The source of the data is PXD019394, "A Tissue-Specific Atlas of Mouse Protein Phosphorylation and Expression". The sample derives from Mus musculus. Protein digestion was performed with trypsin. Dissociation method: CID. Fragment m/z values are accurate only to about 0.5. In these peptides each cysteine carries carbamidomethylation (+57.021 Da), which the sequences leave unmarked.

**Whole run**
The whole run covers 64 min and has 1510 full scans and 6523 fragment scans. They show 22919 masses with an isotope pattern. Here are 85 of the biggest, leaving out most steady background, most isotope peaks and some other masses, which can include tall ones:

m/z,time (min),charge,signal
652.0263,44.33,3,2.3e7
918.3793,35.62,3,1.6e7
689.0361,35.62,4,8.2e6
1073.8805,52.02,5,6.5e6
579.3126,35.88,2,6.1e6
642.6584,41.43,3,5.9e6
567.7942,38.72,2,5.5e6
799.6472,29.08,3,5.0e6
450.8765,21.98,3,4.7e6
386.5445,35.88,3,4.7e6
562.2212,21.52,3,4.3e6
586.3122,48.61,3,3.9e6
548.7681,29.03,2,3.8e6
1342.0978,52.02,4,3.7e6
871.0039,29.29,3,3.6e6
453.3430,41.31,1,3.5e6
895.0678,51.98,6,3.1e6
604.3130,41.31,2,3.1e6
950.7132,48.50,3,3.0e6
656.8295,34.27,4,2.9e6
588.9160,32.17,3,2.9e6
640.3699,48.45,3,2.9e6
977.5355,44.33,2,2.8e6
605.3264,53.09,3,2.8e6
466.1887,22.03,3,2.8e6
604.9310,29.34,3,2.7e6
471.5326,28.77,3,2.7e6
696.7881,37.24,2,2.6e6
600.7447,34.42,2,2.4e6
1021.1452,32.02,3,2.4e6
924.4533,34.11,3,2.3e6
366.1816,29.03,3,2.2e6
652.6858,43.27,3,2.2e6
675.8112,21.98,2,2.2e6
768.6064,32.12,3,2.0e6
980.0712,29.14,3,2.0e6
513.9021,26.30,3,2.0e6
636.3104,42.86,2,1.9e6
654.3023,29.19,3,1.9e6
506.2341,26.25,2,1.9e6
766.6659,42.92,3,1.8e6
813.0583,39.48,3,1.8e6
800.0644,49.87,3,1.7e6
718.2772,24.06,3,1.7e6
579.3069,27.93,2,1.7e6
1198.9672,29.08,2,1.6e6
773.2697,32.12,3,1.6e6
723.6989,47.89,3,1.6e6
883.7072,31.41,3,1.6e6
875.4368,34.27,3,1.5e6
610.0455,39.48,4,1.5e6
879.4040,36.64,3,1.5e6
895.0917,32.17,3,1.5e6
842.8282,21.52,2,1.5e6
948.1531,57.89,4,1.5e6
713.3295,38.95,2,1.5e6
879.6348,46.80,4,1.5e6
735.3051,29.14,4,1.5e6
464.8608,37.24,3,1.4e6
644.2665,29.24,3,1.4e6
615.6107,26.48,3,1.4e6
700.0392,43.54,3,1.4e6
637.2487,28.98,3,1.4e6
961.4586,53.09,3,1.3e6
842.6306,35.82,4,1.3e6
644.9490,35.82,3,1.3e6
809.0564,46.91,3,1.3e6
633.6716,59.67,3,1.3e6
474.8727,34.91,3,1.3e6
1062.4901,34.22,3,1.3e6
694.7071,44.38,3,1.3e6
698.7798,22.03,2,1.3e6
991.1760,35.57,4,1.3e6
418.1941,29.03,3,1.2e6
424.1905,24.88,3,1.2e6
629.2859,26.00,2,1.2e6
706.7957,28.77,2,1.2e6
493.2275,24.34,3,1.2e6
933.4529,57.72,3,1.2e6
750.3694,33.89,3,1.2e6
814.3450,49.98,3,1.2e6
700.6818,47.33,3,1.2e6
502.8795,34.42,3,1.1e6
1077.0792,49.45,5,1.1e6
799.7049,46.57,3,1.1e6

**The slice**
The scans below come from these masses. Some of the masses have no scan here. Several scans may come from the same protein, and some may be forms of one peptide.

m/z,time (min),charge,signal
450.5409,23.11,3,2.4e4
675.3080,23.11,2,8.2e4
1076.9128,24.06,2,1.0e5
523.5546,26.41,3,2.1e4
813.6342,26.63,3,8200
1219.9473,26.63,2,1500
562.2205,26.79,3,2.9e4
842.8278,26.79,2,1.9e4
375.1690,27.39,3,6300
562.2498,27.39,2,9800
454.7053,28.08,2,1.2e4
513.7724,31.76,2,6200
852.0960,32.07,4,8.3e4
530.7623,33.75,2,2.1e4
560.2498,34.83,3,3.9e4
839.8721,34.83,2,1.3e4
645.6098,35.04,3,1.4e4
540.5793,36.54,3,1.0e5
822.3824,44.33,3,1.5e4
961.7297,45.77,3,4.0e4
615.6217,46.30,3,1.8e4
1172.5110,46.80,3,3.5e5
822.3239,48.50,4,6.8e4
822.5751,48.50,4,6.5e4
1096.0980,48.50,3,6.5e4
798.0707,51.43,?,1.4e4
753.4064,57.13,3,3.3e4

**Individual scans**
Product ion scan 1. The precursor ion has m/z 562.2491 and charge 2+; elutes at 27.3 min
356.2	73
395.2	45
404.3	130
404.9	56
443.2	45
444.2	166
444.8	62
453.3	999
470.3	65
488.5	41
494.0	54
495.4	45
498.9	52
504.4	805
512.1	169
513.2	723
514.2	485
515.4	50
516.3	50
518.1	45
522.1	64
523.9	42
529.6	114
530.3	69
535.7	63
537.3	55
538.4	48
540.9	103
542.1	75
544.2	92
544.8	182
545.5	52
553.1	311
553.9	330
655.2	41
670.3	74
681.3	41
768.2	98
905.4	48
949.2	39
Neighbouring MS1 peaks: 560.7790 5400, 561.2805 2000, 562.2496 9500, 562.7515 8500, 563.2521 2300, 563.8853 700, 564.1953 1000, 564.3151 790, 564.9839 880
Ion assignments: {"y4": 514.2, "y5": 681.3, "y6": 768.2, "y7": 905.4, "y7++": 453.3, "b3": 356.2, "b4": 443.2, "b8": 949.2, "y6-H3PO4": 670.3, "y7-H3PO4++": 404.3, "y7-H2O++": 444.2, "b5-H3PO4": 512.1, "parent-H3PO4++": 513.2, "parent-H2O++": 553.1, "y4 13C": 515.4}
Candidate sequences:
1) FAHSS(ph)PLER (98%)
Source protein: Baculoviral IAP repeat-containing protein 2 (Birc2, Q62210)

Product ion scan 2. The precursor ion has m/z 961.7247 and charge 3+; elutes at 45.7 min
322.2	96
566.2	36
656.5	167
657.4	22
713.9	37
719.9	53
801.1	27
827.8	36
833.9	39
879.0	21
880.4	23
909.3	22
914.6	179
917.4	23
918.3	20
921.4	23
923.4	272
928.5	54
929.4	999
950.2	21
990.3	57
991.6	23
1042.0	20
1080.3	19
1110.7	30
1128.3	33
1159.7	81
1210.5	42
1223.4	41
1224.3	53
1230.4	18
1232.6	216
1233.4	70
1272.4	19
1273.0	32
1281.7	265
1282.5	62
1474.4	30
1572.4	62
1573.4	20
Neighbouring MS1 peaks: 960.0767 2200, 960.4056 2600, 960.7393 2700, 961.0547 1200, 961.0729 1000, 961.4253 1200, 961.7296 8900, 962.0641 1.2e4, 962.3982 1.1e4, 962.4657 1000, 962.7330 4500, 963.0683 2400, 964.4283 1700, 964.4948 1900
Ion assignments: {"y2": 322.2, "y4": 566.2, "y11++": 713.9, "y19++": 1210.5, "b13": 1572.4, "b15++": 921.4, "b19++": 1159.7, "b20++": 1224.3, "b21++": 1281.7, "b11-H3PO4": 1230.4, "b13-H3PO4": 1474.4, "b19-H3PO4++": 1110.7, "b21-H3PO4++": 1232.6, "y10++ or b11-NH3++": 656.5, "parent-H3PO4+++": 929.4, "b13 13C": 1573.4}
Candidate sequences:
1) (pyro)-QAS(ph)DEDFRTSQEDLRYPTDEDFR (50%)
2) (pyro)-QASDEDFRTS(ph)QEDLRYPTDEDFR (25%)
3) (pyro)-QASDEDFRT(ph)SQEDLRYPTDEDFR (15%)
Source protein: RNA-binding protein 12B-A (Rbm12b1, Q80YR9)

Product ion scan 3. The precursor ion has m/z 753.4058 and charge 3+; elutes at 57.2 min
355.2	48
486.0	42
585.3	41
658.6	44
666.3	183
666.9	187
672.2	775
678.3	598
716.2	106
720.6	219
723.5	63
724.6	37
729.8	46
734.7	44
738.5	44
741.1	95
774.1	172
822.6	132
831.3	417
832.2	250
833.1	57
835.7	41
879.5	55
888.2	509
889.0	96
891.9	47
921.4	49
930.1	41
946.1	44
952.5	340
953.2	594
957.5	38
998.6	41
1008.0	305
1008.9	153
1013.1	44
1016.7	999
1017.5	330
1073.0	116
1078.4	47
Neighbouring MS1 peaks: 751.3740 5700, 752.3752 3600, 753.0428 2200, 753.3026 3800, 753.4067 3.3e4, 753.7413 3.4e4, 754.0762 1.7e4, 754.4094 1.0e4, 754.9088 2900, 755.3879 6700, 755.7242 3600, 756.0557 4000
Ion assignments: {"y6": 720.6, "y11++": 666.9, "y12++": 723.5, "y13++": 774.1, "y14++": 831.3, "y15++": 888.2, "y16++": 952.5, "y17++": 1016.7, "y17+++": 678.3, "y18++": 1073.0, "b3": 355.2, "y14-H2O++": 822.6}
Candidate sequences:
1) LLQELDTLQQQLDSLNMKK (99%)
Source protein: Intraflagellar transport protein 74 homolog (Ift74, Q8BKE9)

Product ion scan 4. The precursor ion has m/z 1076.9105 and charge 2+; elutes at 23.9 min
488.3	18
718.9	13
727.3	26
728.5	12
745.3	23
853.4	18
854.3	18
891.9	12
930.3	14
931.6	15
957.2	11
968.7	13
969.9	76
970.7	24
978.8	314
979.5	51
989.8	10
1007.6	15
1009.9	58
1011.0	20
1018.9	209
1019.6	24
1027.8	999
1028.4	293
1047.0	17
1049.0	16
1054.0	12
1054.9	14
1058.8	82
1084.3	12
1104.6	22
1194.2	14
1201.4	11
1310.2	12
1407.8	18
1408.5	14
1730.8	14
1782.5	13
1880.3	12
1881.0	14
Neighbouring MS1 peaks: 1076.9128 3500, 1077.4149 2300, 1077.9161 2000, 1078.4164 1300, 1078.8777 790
Ion assignments: {"y6": 745.3, "y9": 1104.6, "y6-H2O": 727.3, "parent-H3PO4++": 1027.8}
Candidate sequences:
1) AS(ph)VRGSS(ph)EDDEDTRTPDR (30%)
2) AS(ph)VRGS(ph)SEDDEDTRTPDR (30%)
3) ASVRGS(ph)S(ph)EDDEDTRTPDR (20%)
Source protein: LEM domain-containing protein 2 (Lemd2, Q6DVA0)

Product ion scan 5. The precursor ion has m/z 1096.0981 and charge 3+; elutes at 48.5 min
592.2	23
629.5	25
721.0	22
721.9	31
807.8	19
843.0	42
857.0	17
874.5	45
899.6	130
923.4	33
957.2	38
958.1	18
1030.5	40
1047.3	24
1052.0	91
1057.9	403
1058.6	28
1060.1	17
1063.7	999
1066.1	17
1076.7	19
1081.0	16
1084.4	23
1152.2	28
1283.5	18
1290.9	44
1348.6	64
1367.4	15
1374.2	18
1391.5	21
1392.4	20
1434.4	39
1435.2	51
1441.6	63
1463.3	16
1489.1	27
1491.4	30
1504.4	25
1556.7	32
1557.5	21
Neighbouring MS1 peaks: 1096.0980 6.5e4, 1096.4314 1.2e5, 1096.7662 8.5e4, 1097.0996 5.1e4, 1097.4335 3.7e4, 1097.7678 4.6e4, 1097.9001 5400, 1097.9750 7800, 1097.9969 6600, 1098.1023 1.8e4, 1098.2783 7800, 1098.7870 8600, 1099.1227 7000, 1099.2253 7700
Ion assignments: {"y13": 1441.6, "y15++": 843.0, "y17++": 957.2, "y18++": 1030.5, "y25++": 1434.4, "b5": 592.2, "b12-H3PO4": 1391.5, "b13-H3PO4": 1504.4, "b15-H3PO4++": 874.5, "y16++ or b23+++": 899.6, "parent-H3PO4+++": 1063.7, "b12-H3PO4 13C": 1392.4}
Candidate sequences:
1) S(ph)HDGDDCSCLFDLKDPSSCSFGQSESLR (90%)
2) SHDGDDCS(ph)CLFDLKDPSSCSFGQSESLR (10%)
Source protein: RNA-binding protein 12B-A (Rbm12b1, Q80YR9) (or a close relative)

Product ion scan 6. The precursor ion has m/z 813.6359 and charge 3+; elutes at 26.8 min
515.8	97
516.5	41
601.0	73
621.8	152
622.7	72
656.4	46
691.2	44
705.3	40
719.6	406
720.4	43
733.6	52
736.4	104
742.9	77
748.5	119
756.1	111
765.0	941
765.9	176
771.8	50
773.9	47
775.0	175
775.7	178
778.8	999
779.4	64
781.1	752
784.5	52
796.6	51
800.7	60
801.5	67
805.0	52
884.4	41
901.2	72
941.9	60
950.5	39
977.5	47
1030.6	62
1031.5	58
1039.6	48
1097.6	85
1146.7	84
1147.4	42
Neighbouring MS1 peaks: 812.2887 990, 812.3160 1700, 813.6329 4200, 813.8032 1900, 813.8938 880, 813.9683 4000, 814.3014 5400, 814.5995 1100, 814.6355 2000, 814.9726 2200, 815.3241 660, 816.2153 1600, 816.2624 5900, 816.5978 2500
Ion assignments: {"y12++": 756.1, "y16++": 941.9, "y17++": 977.5, "b19++": 1097.6, "y13-H2O++": 775.7, "b20++ or y20-H2O++": 1146.7, "parent-H3PO4+++": 781.1}
Candidate sequences:
1) EREAANEAGDS(ph)S(ph)QDEAEEDVK (90%)
Source protein: DNA-directed RNA polymerase III subunit RPC5 (Polr3e, Q9CZT4)

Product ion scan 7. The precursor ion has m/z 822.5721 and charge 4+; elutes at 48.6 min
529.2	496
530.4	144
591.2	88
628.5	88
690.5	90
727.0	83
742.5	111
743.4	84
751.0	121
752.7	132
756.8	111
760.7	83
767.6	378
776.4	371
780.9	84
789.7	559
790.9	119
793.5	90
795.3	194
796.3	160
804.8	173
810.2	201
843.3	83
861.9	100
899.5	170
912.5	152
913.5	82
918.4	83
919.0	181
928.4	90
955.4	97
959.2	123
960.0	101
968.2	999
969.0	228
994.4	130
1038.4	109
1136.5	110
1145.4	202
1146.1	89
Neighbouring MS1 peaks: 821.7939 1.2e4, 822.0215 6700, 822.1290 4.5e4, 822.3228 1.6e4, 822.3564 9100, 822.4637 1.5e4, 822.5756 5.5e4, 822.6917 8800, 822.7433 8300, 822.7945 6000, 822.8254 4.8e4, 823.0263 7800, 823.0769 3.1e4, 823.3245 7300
Ion assignments: {"y5": 591.2, "y7": 776.4, "y15++": 843.3}
Candidate sequences:
1) S(ph)HDGDDCSCLFDLKDPSSCSFGQSESLR at M+1 (40%)
2) SHDGDDCS(ph)CLFDLKDPSSCSFGQSESLR at M+1 (25%)
Source protein: RNA-binding protein 12B-A (Rbm12b1, Q80YR9) (or a close relative), if the peptide is right

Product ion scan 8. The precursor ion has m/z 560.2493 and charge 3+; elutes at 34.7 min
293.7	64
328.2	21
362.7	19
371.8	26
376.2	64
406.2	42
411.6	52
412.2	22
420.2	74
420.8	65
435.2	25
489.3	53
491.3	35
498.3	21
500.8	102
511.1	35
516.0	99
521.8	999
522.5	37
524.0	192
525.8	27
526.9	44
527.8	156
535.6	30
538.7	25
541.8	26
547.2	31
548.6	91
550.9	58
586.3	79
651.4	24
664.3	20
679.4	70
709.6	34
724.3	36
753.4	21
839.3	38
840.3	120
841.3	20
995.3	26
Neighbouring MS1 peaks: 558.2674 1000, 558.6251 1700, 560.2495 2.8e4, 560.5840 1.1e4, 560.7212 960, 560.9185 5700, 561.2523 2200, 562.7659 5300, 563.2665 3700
Ion assignments: {"y3": 376.2, "y4": 489.3, "y5": 586.3, "y5++": 293.7, "y6": 753.4, "y7": 840.3, "y8++": 500.8, "b7": 679.4, "b8": 839.3, "b8++": 420.2, "y6-H3PO4++": 328.2, "y7-H3PO4++": 371.8, "b10-H3PO4++": 498.3, "y9-H2O++ or y9-NH3++": 548.6, "parent-H3PO4+++": 527.8, "y7 13C": 841.3}
Candidate sequences:
1) GGIHSNLCSS(ph)PLNSR (98%)
Source protein: Baculoviral IAP repeat-containing protein 2 (Birc2, Q62210)

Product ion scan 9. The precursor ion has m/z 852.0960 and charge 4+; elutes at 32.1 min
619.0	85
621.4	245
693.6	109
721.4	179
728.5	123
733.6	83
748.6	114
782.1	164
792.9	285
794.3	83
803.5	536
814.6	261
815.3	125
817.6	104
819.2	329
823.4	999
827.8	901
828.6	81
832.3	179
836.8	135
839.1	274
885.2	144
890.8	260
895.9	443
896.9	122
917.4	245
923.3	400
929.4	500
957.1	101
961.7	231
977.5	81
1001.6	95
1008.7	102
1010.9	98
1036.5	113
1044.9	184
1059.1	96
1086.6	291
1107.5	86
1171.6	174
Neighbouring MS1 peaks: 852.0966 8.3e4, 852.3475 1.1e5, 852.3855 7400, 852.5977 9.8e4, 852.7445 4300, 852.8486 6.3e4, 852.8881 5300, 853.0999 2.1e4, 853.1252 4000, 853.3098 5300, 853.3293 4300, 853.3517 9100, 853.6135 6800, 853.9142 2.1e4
Ion assignments: {"y7": 721.4, "y9": 977.5, "y14++": 782.1, "y18++": 1044.9, "b5": 621.4, "b18++": 1107.5, "b22+++": 895.9, "y8-NH3": 832.3, "y24+++ or b23+++": 929.4, "b19++ or b10-H2O": 1171.6, "parent-H3PO4++++": 827.8}
Candidate sequences:
1) TKEYVS(ph)NDATQS(ph)DDEEKLQSQQTDTDGGR (20%)
2) TKEYVS(ph)NDATQSDDEEKLQS(ph)QQTDTDGGR (20%)
3) TKEYVSNDAT(ph)QS(ph)DDEEKLQSQQTDTDGGR (5%)
4) TKEYVSNDATQS(ph)DDEEKLQS(ph)QQTDTDGGR (5%)
Source protein: WD repeat-containing protein 44 (Wdr44, Q6NVE8), if the peptide is right

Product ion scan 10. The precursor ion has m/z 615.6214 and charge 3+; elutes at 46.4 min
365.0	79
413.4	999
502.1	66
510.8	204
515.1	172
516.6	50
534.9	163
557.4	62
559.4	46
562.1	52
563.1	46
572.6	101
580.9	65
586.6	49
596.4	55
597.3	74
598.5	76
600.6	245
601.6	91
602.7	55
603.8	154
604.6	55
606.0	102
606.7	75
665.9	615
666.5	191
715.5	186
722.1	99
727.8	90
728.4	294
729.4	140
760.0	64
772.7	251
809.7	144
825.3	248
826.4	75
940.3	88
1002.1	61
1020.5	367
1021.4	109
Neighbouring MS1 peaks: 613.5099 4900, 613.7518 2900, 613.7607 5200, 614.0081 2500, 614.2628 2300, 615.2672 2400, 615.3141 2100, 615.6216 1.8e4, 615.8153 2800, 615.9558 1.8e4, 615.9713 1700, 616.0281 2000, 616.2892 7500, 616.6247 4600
Ion assignments: {"y6": 728.4, "y7": 825.3, "y7++": 413.4, "y8": 940.3, "y9++": 534.9, "y10++": 600.6, "y11++": 665.9, "y12++": 715.5, "y13++": 772.7, "b5": 515.1, "b9": 1020.5, "b9++": 510.8, "b10++": 559.4, "b13++": 722.1, "y6 13C": 729.4, "y7 13C": 826.4, "b9 13C": 1021.4}
Candidate sequences:
1) DGENVMMKDPPDLLDR (99%)
Source protein: Spermatid perinuclear RNA-binding protein (Strbp, Q91WM1)

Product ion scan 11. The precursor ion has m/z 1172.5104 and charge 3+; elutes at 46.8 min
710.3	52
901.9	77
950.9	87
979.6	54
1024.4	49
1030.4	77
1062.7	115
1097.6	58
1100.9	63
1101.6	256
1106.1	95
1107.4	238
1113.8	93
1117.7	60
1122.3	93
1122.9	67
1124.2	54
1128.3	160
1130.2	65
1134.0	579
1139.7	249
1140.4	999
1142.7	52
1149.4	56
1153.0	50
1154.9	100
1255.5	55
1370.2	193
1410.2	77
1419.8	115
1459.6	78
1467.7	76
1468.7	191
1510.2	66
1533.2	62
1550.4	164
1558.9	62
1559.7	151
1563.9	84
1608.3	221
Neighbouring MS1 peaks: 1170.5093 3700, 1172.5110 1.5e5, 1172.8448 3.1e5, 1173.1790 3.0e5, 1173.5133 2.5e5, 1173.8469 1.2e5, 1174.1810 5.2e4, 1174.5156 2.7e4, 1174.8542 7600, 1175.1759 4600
Ion assignments: {"y11": 1097.6, "y18++": 950.9, "y25++": 1370.2, "y26++": 1419.8, "y29+++": 1062.7, "y30+++": 1100.9, "b10": 1117.7, "b29++": 1608.3, "y18-H3PO4++": 901.9, "y21-H2O++": 1142.7, "b23-H3PO4++": 1255.5, "b28-H2O++": 1563.9, "b29-H3PO4++": 1559.7}
Candidate sequences:
1) SQDSYPVSPRPFSS(ph)PSMS(ph)PSHGMSIHSLAPGK (25%)
2) SQDSYPVS(ph)PRPFSSPSMS(ph)PSHGMSIHSLAPGK (15%)
3) SQDSYPVSPRPFS(ph)SPSMS(ph)PSHGMSIHSLAPGK (5%)
4) SQDSYPVSPRPFSS(ph)PS(ph)MSPSHGMSIHSLAPGK (5%)
Source protein: Ran-binding protein 9 (Ranbp9, P69566), if the peptide is right

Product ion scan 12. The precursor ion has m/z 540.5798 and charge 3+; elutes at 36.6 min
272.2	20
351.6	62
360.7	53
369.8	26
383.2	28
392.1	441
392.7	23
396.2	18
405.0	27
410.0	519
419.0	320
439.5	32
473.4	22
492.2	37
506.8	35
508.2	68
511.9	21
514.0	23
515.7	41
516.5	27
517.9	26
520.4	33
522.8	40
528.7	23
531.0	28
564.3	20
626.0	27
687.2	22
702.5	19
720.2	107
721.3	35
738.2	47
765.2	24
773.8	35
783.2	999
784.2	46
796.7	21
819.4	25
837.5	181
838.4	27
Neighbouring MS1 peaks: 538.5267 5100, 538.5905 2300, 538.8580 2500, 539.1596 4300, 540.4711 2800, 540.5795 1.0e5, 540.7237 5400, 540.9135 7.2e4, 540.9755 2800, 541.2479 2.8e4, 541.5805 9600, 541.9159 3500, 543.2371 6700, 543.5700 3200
Ion assignments: {"y2": 272.2, "y6": 783.2, "y6++": 392.1, "y9++": 528.7, "b5": 564.3, "b7++": 369.8, "b8": 837.5, "b8++": 419.0, "y6-H2O": 765.2, "b7-H2O": 720.2, "b8-H2O++": 410.0, "b12-H3PO4++": 626.0, "b7-H2O 13C": 721.3, "y6 13C": 784.2, "b8 13C": 838.4}
Candidate sequences:
1) HLALESSVPSCS(ph)PR (80%)
2) HLALESSVPS(ph)CSPR (10%)
Source protein: Protein TASOR 2 (Tasor2, Q5DTT3)

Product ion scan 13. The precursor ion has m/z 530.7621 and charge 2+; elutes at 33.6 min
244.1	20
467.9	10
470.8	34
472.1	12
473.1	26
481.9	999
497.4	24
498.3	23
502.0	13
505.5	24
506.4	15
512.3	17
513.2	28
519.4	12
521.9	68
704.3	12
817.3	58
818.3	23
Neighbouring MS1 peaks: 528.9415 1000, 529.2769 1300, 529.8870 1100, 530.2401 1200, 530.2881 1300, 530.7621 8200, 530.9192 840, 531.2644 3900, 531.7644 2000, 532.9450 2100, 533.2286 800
Ion assignments: none made
Candidate sequences: not identified

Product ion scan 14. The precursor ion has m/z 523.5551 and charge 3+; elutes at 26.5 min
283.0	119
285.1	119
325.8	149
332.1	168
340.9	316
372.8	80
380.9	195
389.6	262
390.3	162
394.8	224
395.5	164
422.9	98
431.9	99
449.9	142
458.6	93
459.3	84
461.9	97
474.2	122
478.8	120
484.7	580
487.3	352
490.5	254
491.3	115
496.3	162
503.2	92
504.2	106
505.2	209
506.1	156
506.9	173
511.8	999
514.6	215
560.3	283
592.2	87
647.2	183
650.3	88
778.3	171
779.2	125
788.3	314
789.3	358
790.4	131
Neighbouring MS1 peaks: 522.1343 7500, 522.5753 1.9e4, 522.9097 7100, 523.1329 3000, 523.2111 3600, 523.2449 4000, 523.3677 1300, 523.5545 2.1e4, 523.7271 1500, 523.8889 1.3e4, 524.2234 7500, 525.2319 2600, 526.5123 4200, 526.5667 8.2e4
Ion assignments: {"y4": 503.2, "y5": 560.3, "y6": 647.2, "y8++": 431.9, "b8++": 461.9, "b9++": 505.2, "b10-H3PO4++": 484.7}
Candidate sequences:
1) SHS(ph)PSMSQSGSQLR (45%)
2) S(ph)HSPSMSQSGSQLR (20%)
3) SHSPSMS(ph)QSGSQLR (15%)
4) SHSPS(ph)MSQSGSQLR (10%)
Source protein: LIM domain only 7 (Lmo7, A0AAQ4VMW3)

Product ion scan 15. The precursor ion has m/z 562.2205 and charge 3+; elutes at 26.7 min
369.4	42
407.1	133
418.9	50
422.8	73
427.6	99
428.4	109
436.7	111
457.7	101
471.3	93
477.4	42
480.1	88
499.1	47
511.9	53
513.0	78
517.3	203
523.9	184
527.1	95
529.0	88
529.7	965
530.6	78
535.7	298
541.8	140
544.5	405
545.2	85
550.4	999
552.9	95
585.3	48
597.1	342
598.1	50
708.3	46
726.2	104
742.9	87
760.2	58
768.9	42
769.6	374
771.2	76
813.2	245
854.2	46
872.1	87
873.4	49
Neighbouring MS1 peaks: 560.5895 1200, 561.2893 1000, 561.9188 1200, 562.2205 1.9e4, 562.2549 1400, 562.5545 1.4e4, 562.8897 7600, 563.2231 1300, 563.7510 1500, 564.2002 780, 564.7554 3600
Ion assignments: {"y5": 597.1, "y6": 726.2, "y7": 813.2, "y7++": 407.1, "y8++": 457.7, "y9++": 550.4, "b6": 585.3, "b7": 771.2, "b8": 872.1, "b8++": 436.7, "b9++": 480.1, "b10++": 544.5, "b14++": 769.6, "y5-H3PO4": 499.1, "y6-H2O": 708.3, "y9-H2O++": 541.8, "b8-H2O": 854.2, "b8-H2O++": 427.6, "b9-H2O++": 471.3, "b10-H2O++": 535.7, "parent-H3PO4+++": 529.7, "y5 13C": 598.1}
Candidate sequences:
1) SDHSGTWTSEGS(ph)PEK (95%)
Source protein: Biorientation of chromosomes in cell division protein 1-like 1 (Bod1l, E9Q6J5)

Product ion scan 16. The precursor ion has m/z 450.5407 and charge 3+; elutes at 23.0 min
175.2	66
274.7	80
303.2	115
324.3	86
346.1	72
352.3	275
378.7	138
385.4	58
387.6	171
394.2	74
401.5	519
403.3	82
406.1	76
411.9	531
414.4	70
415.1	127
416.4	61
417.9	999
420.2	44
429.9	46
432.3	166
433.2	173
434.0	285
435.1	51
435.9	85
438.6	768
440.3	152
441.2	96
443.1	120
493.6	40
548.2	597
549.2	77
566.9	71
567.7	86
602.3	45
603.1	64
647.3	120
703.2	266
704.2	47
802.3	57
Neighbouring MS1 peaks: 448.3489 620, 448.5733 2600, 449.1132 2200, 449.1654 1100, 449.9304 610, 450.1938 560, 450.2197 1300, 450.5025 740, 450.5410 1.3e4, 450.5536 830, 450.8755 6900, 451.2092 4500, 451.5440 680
Ion assignments: {"y3": 346.1, "y5": 548.2, "y5++": 274.7, "y6": 647.3, "y6++": 324.3, "b6": 703.2, "b6++": 352.3, "b7": 802.3, "b7++": 401.5, "b11++": 602.3, "b6-H3PO4++": 303.2, "b8-H3PO4++": 403.3, "b8-H2O++": 443.1, "b9-H2O++": 493.6, "parent-H3PO4+++": 417.9, "y5 13C": 549.2}
Candidate sequences:
1) HVSS(ph)PDVTTAQK (85%)
2) HVS(ph)SPDVTTAQK (15%)
Source protein: Tyrosyl-DNA phosphodiesterase 1 (Tdp1, Q8BJ37)

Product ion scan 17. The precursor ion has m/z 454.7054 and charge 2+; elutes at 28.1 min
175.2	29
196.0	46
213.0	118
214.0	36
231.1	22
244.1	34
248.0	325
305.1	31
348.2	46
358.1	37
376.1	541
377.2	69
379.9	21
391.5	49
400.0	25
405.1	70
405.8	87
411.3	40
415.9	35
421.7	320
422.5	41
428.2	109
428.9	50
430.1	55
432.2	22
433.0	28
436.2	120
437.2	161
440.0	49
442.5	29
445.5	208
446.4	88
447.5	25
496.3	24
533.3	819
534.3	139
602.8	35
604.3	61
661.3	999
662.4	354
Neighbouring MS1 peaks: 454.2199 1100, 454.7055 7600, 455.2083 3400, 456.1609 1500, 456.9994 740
Ion assignments: {"y1": 175.2, "y3": 436.2, "y4": 533.3, "y5": 604.3, "y6": 661.3, "y7++": 411.3, "b2": 248.0, "b4": 376.1, "b4-H2O": 358.1, "a4": 348.2, "parent-H2O++": 445.5, "b4 13C": 377.2, "y4 13C": 534.3, "y6 13C": 662.4}
Candidate sequences:
1) SCGAPNFR (99%)
Source protein: Paladin (Pald1, P70261)

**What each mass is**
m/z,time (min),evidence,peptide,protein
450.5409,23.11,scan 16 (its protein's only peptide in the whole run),HVSS(ph)PDVTTAQK (site uncertain),Tdp1 (rests on one peptide)
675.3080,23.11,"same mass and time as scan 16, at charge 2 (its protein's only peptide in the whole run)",HVSS(ph)PDVTTAQK (site uncertain),Tdp1 (rests on one peptide)
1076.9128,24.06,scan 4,AS(ph)VRGSS(ph)EDDEDTRTPDR (site uncertain),Lemd2
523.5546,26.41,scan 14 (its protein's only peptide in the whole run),SHS(ph)PSMSQSGSQLR (site uncertain),Lmo7 (rests on one peptide)
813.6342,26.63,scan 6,EREAANEAGDS(ph)S(ph)QDEAEEDVK,Polr3e
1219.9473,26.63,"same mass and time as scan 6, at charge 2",EREAANEAGDS(ph)S(ph)QDEAEEDVK,Polr3e
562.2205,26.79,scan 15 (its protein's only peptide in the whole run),SDHSGTWTSEGS(ph)PEK,Bod1l (rests on one peptide)
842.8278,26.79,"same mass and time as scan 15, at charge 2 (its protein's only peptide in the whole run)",SDHSGTWTSEGS(ph)PEK,Bod1l (rests on one peptide)
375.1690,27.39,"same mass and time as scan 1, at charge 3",FAHSS(ph)PLER,Birc2
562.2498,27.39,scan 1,FAHSS(ph)PLER,Birc2
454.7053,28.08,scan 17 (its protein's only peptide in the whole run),SCGAPNFR,Pald1 (rests on one peptide)
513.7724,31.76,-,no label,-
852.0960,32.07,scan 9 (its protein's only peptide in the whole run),TKEYVS(ph)NDATQS(ph)DDEEKLQSQQTDTDGGR (only a guess),"Wdr44, if the peptide is right (rests on one peptide)"
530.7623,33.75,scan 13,no label,-
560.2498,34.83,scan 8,GGIHSNLCSS(ph)PLNSR,Birc2
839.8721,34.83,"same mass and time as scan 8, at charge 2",GGIHSNLCSS(ph)PLNSR,Birc2
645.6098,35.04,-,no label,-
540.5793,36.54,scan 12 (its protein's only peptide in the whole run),HLALESSVPSCS(ph)PR (site uncertain),Tasor2 (rests on one peptide)
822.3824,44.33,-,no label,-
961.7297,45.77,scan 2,(pyro)-QAS(ph)DEDFRTSQEDLRYPTDEDFR (site uncertain),Rbm12b1
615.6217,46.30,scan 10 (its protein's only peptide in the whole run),DGENVMMKDPPDLLDR,Strbp (rests on one peptide)
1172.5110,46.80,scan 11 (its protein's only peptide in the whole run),SQDSYPVSPRPFSS(ph)PSMS(ph)PSHGMSIHSLAPGK (only a guess),"Ranbp9, if the peptide is right (rests on one peptide)"
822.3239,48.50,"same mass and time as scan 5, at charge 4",S(ph)HDGDDCSCLFDLKDPSSCSFGQSESLR (site uncertain),Rbm12b1 (or a close relative)
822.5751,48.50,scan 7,S(ph)HDGDDCSCLFDLKDPSSCSFGQSESLR at M+1 (only a guess),"Rbm12b1 (or a close relative), if the peptide is right"
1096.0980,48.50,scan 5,S(ph)HDGDDCSCLFDLKDPSSCSFGQSESLR (site uncertain),Rbm12b1 (or a close relative)
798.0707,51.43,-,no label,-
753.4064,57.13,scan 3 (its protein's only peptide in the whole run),LLQELDTLQQQLDSLNMKK,Ift74 (rests on one peptide)

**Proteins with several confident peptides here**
- Scans 1 and 8: 2 peptides of Baculoviral IAP repeat-containing protein 2 (Birc2, Q62210). These scans cover residues 135-158 of its 612 residues.
- Scans 2 and 5: 2 peptides of RNA-binding protein 12B-A (Rbm12b1, Q80YR9). These scans cover residues 502-529 and 658-680 of its 836 residues. 1 of the peptides could also come from a close relative. Scan 7 may belong here too.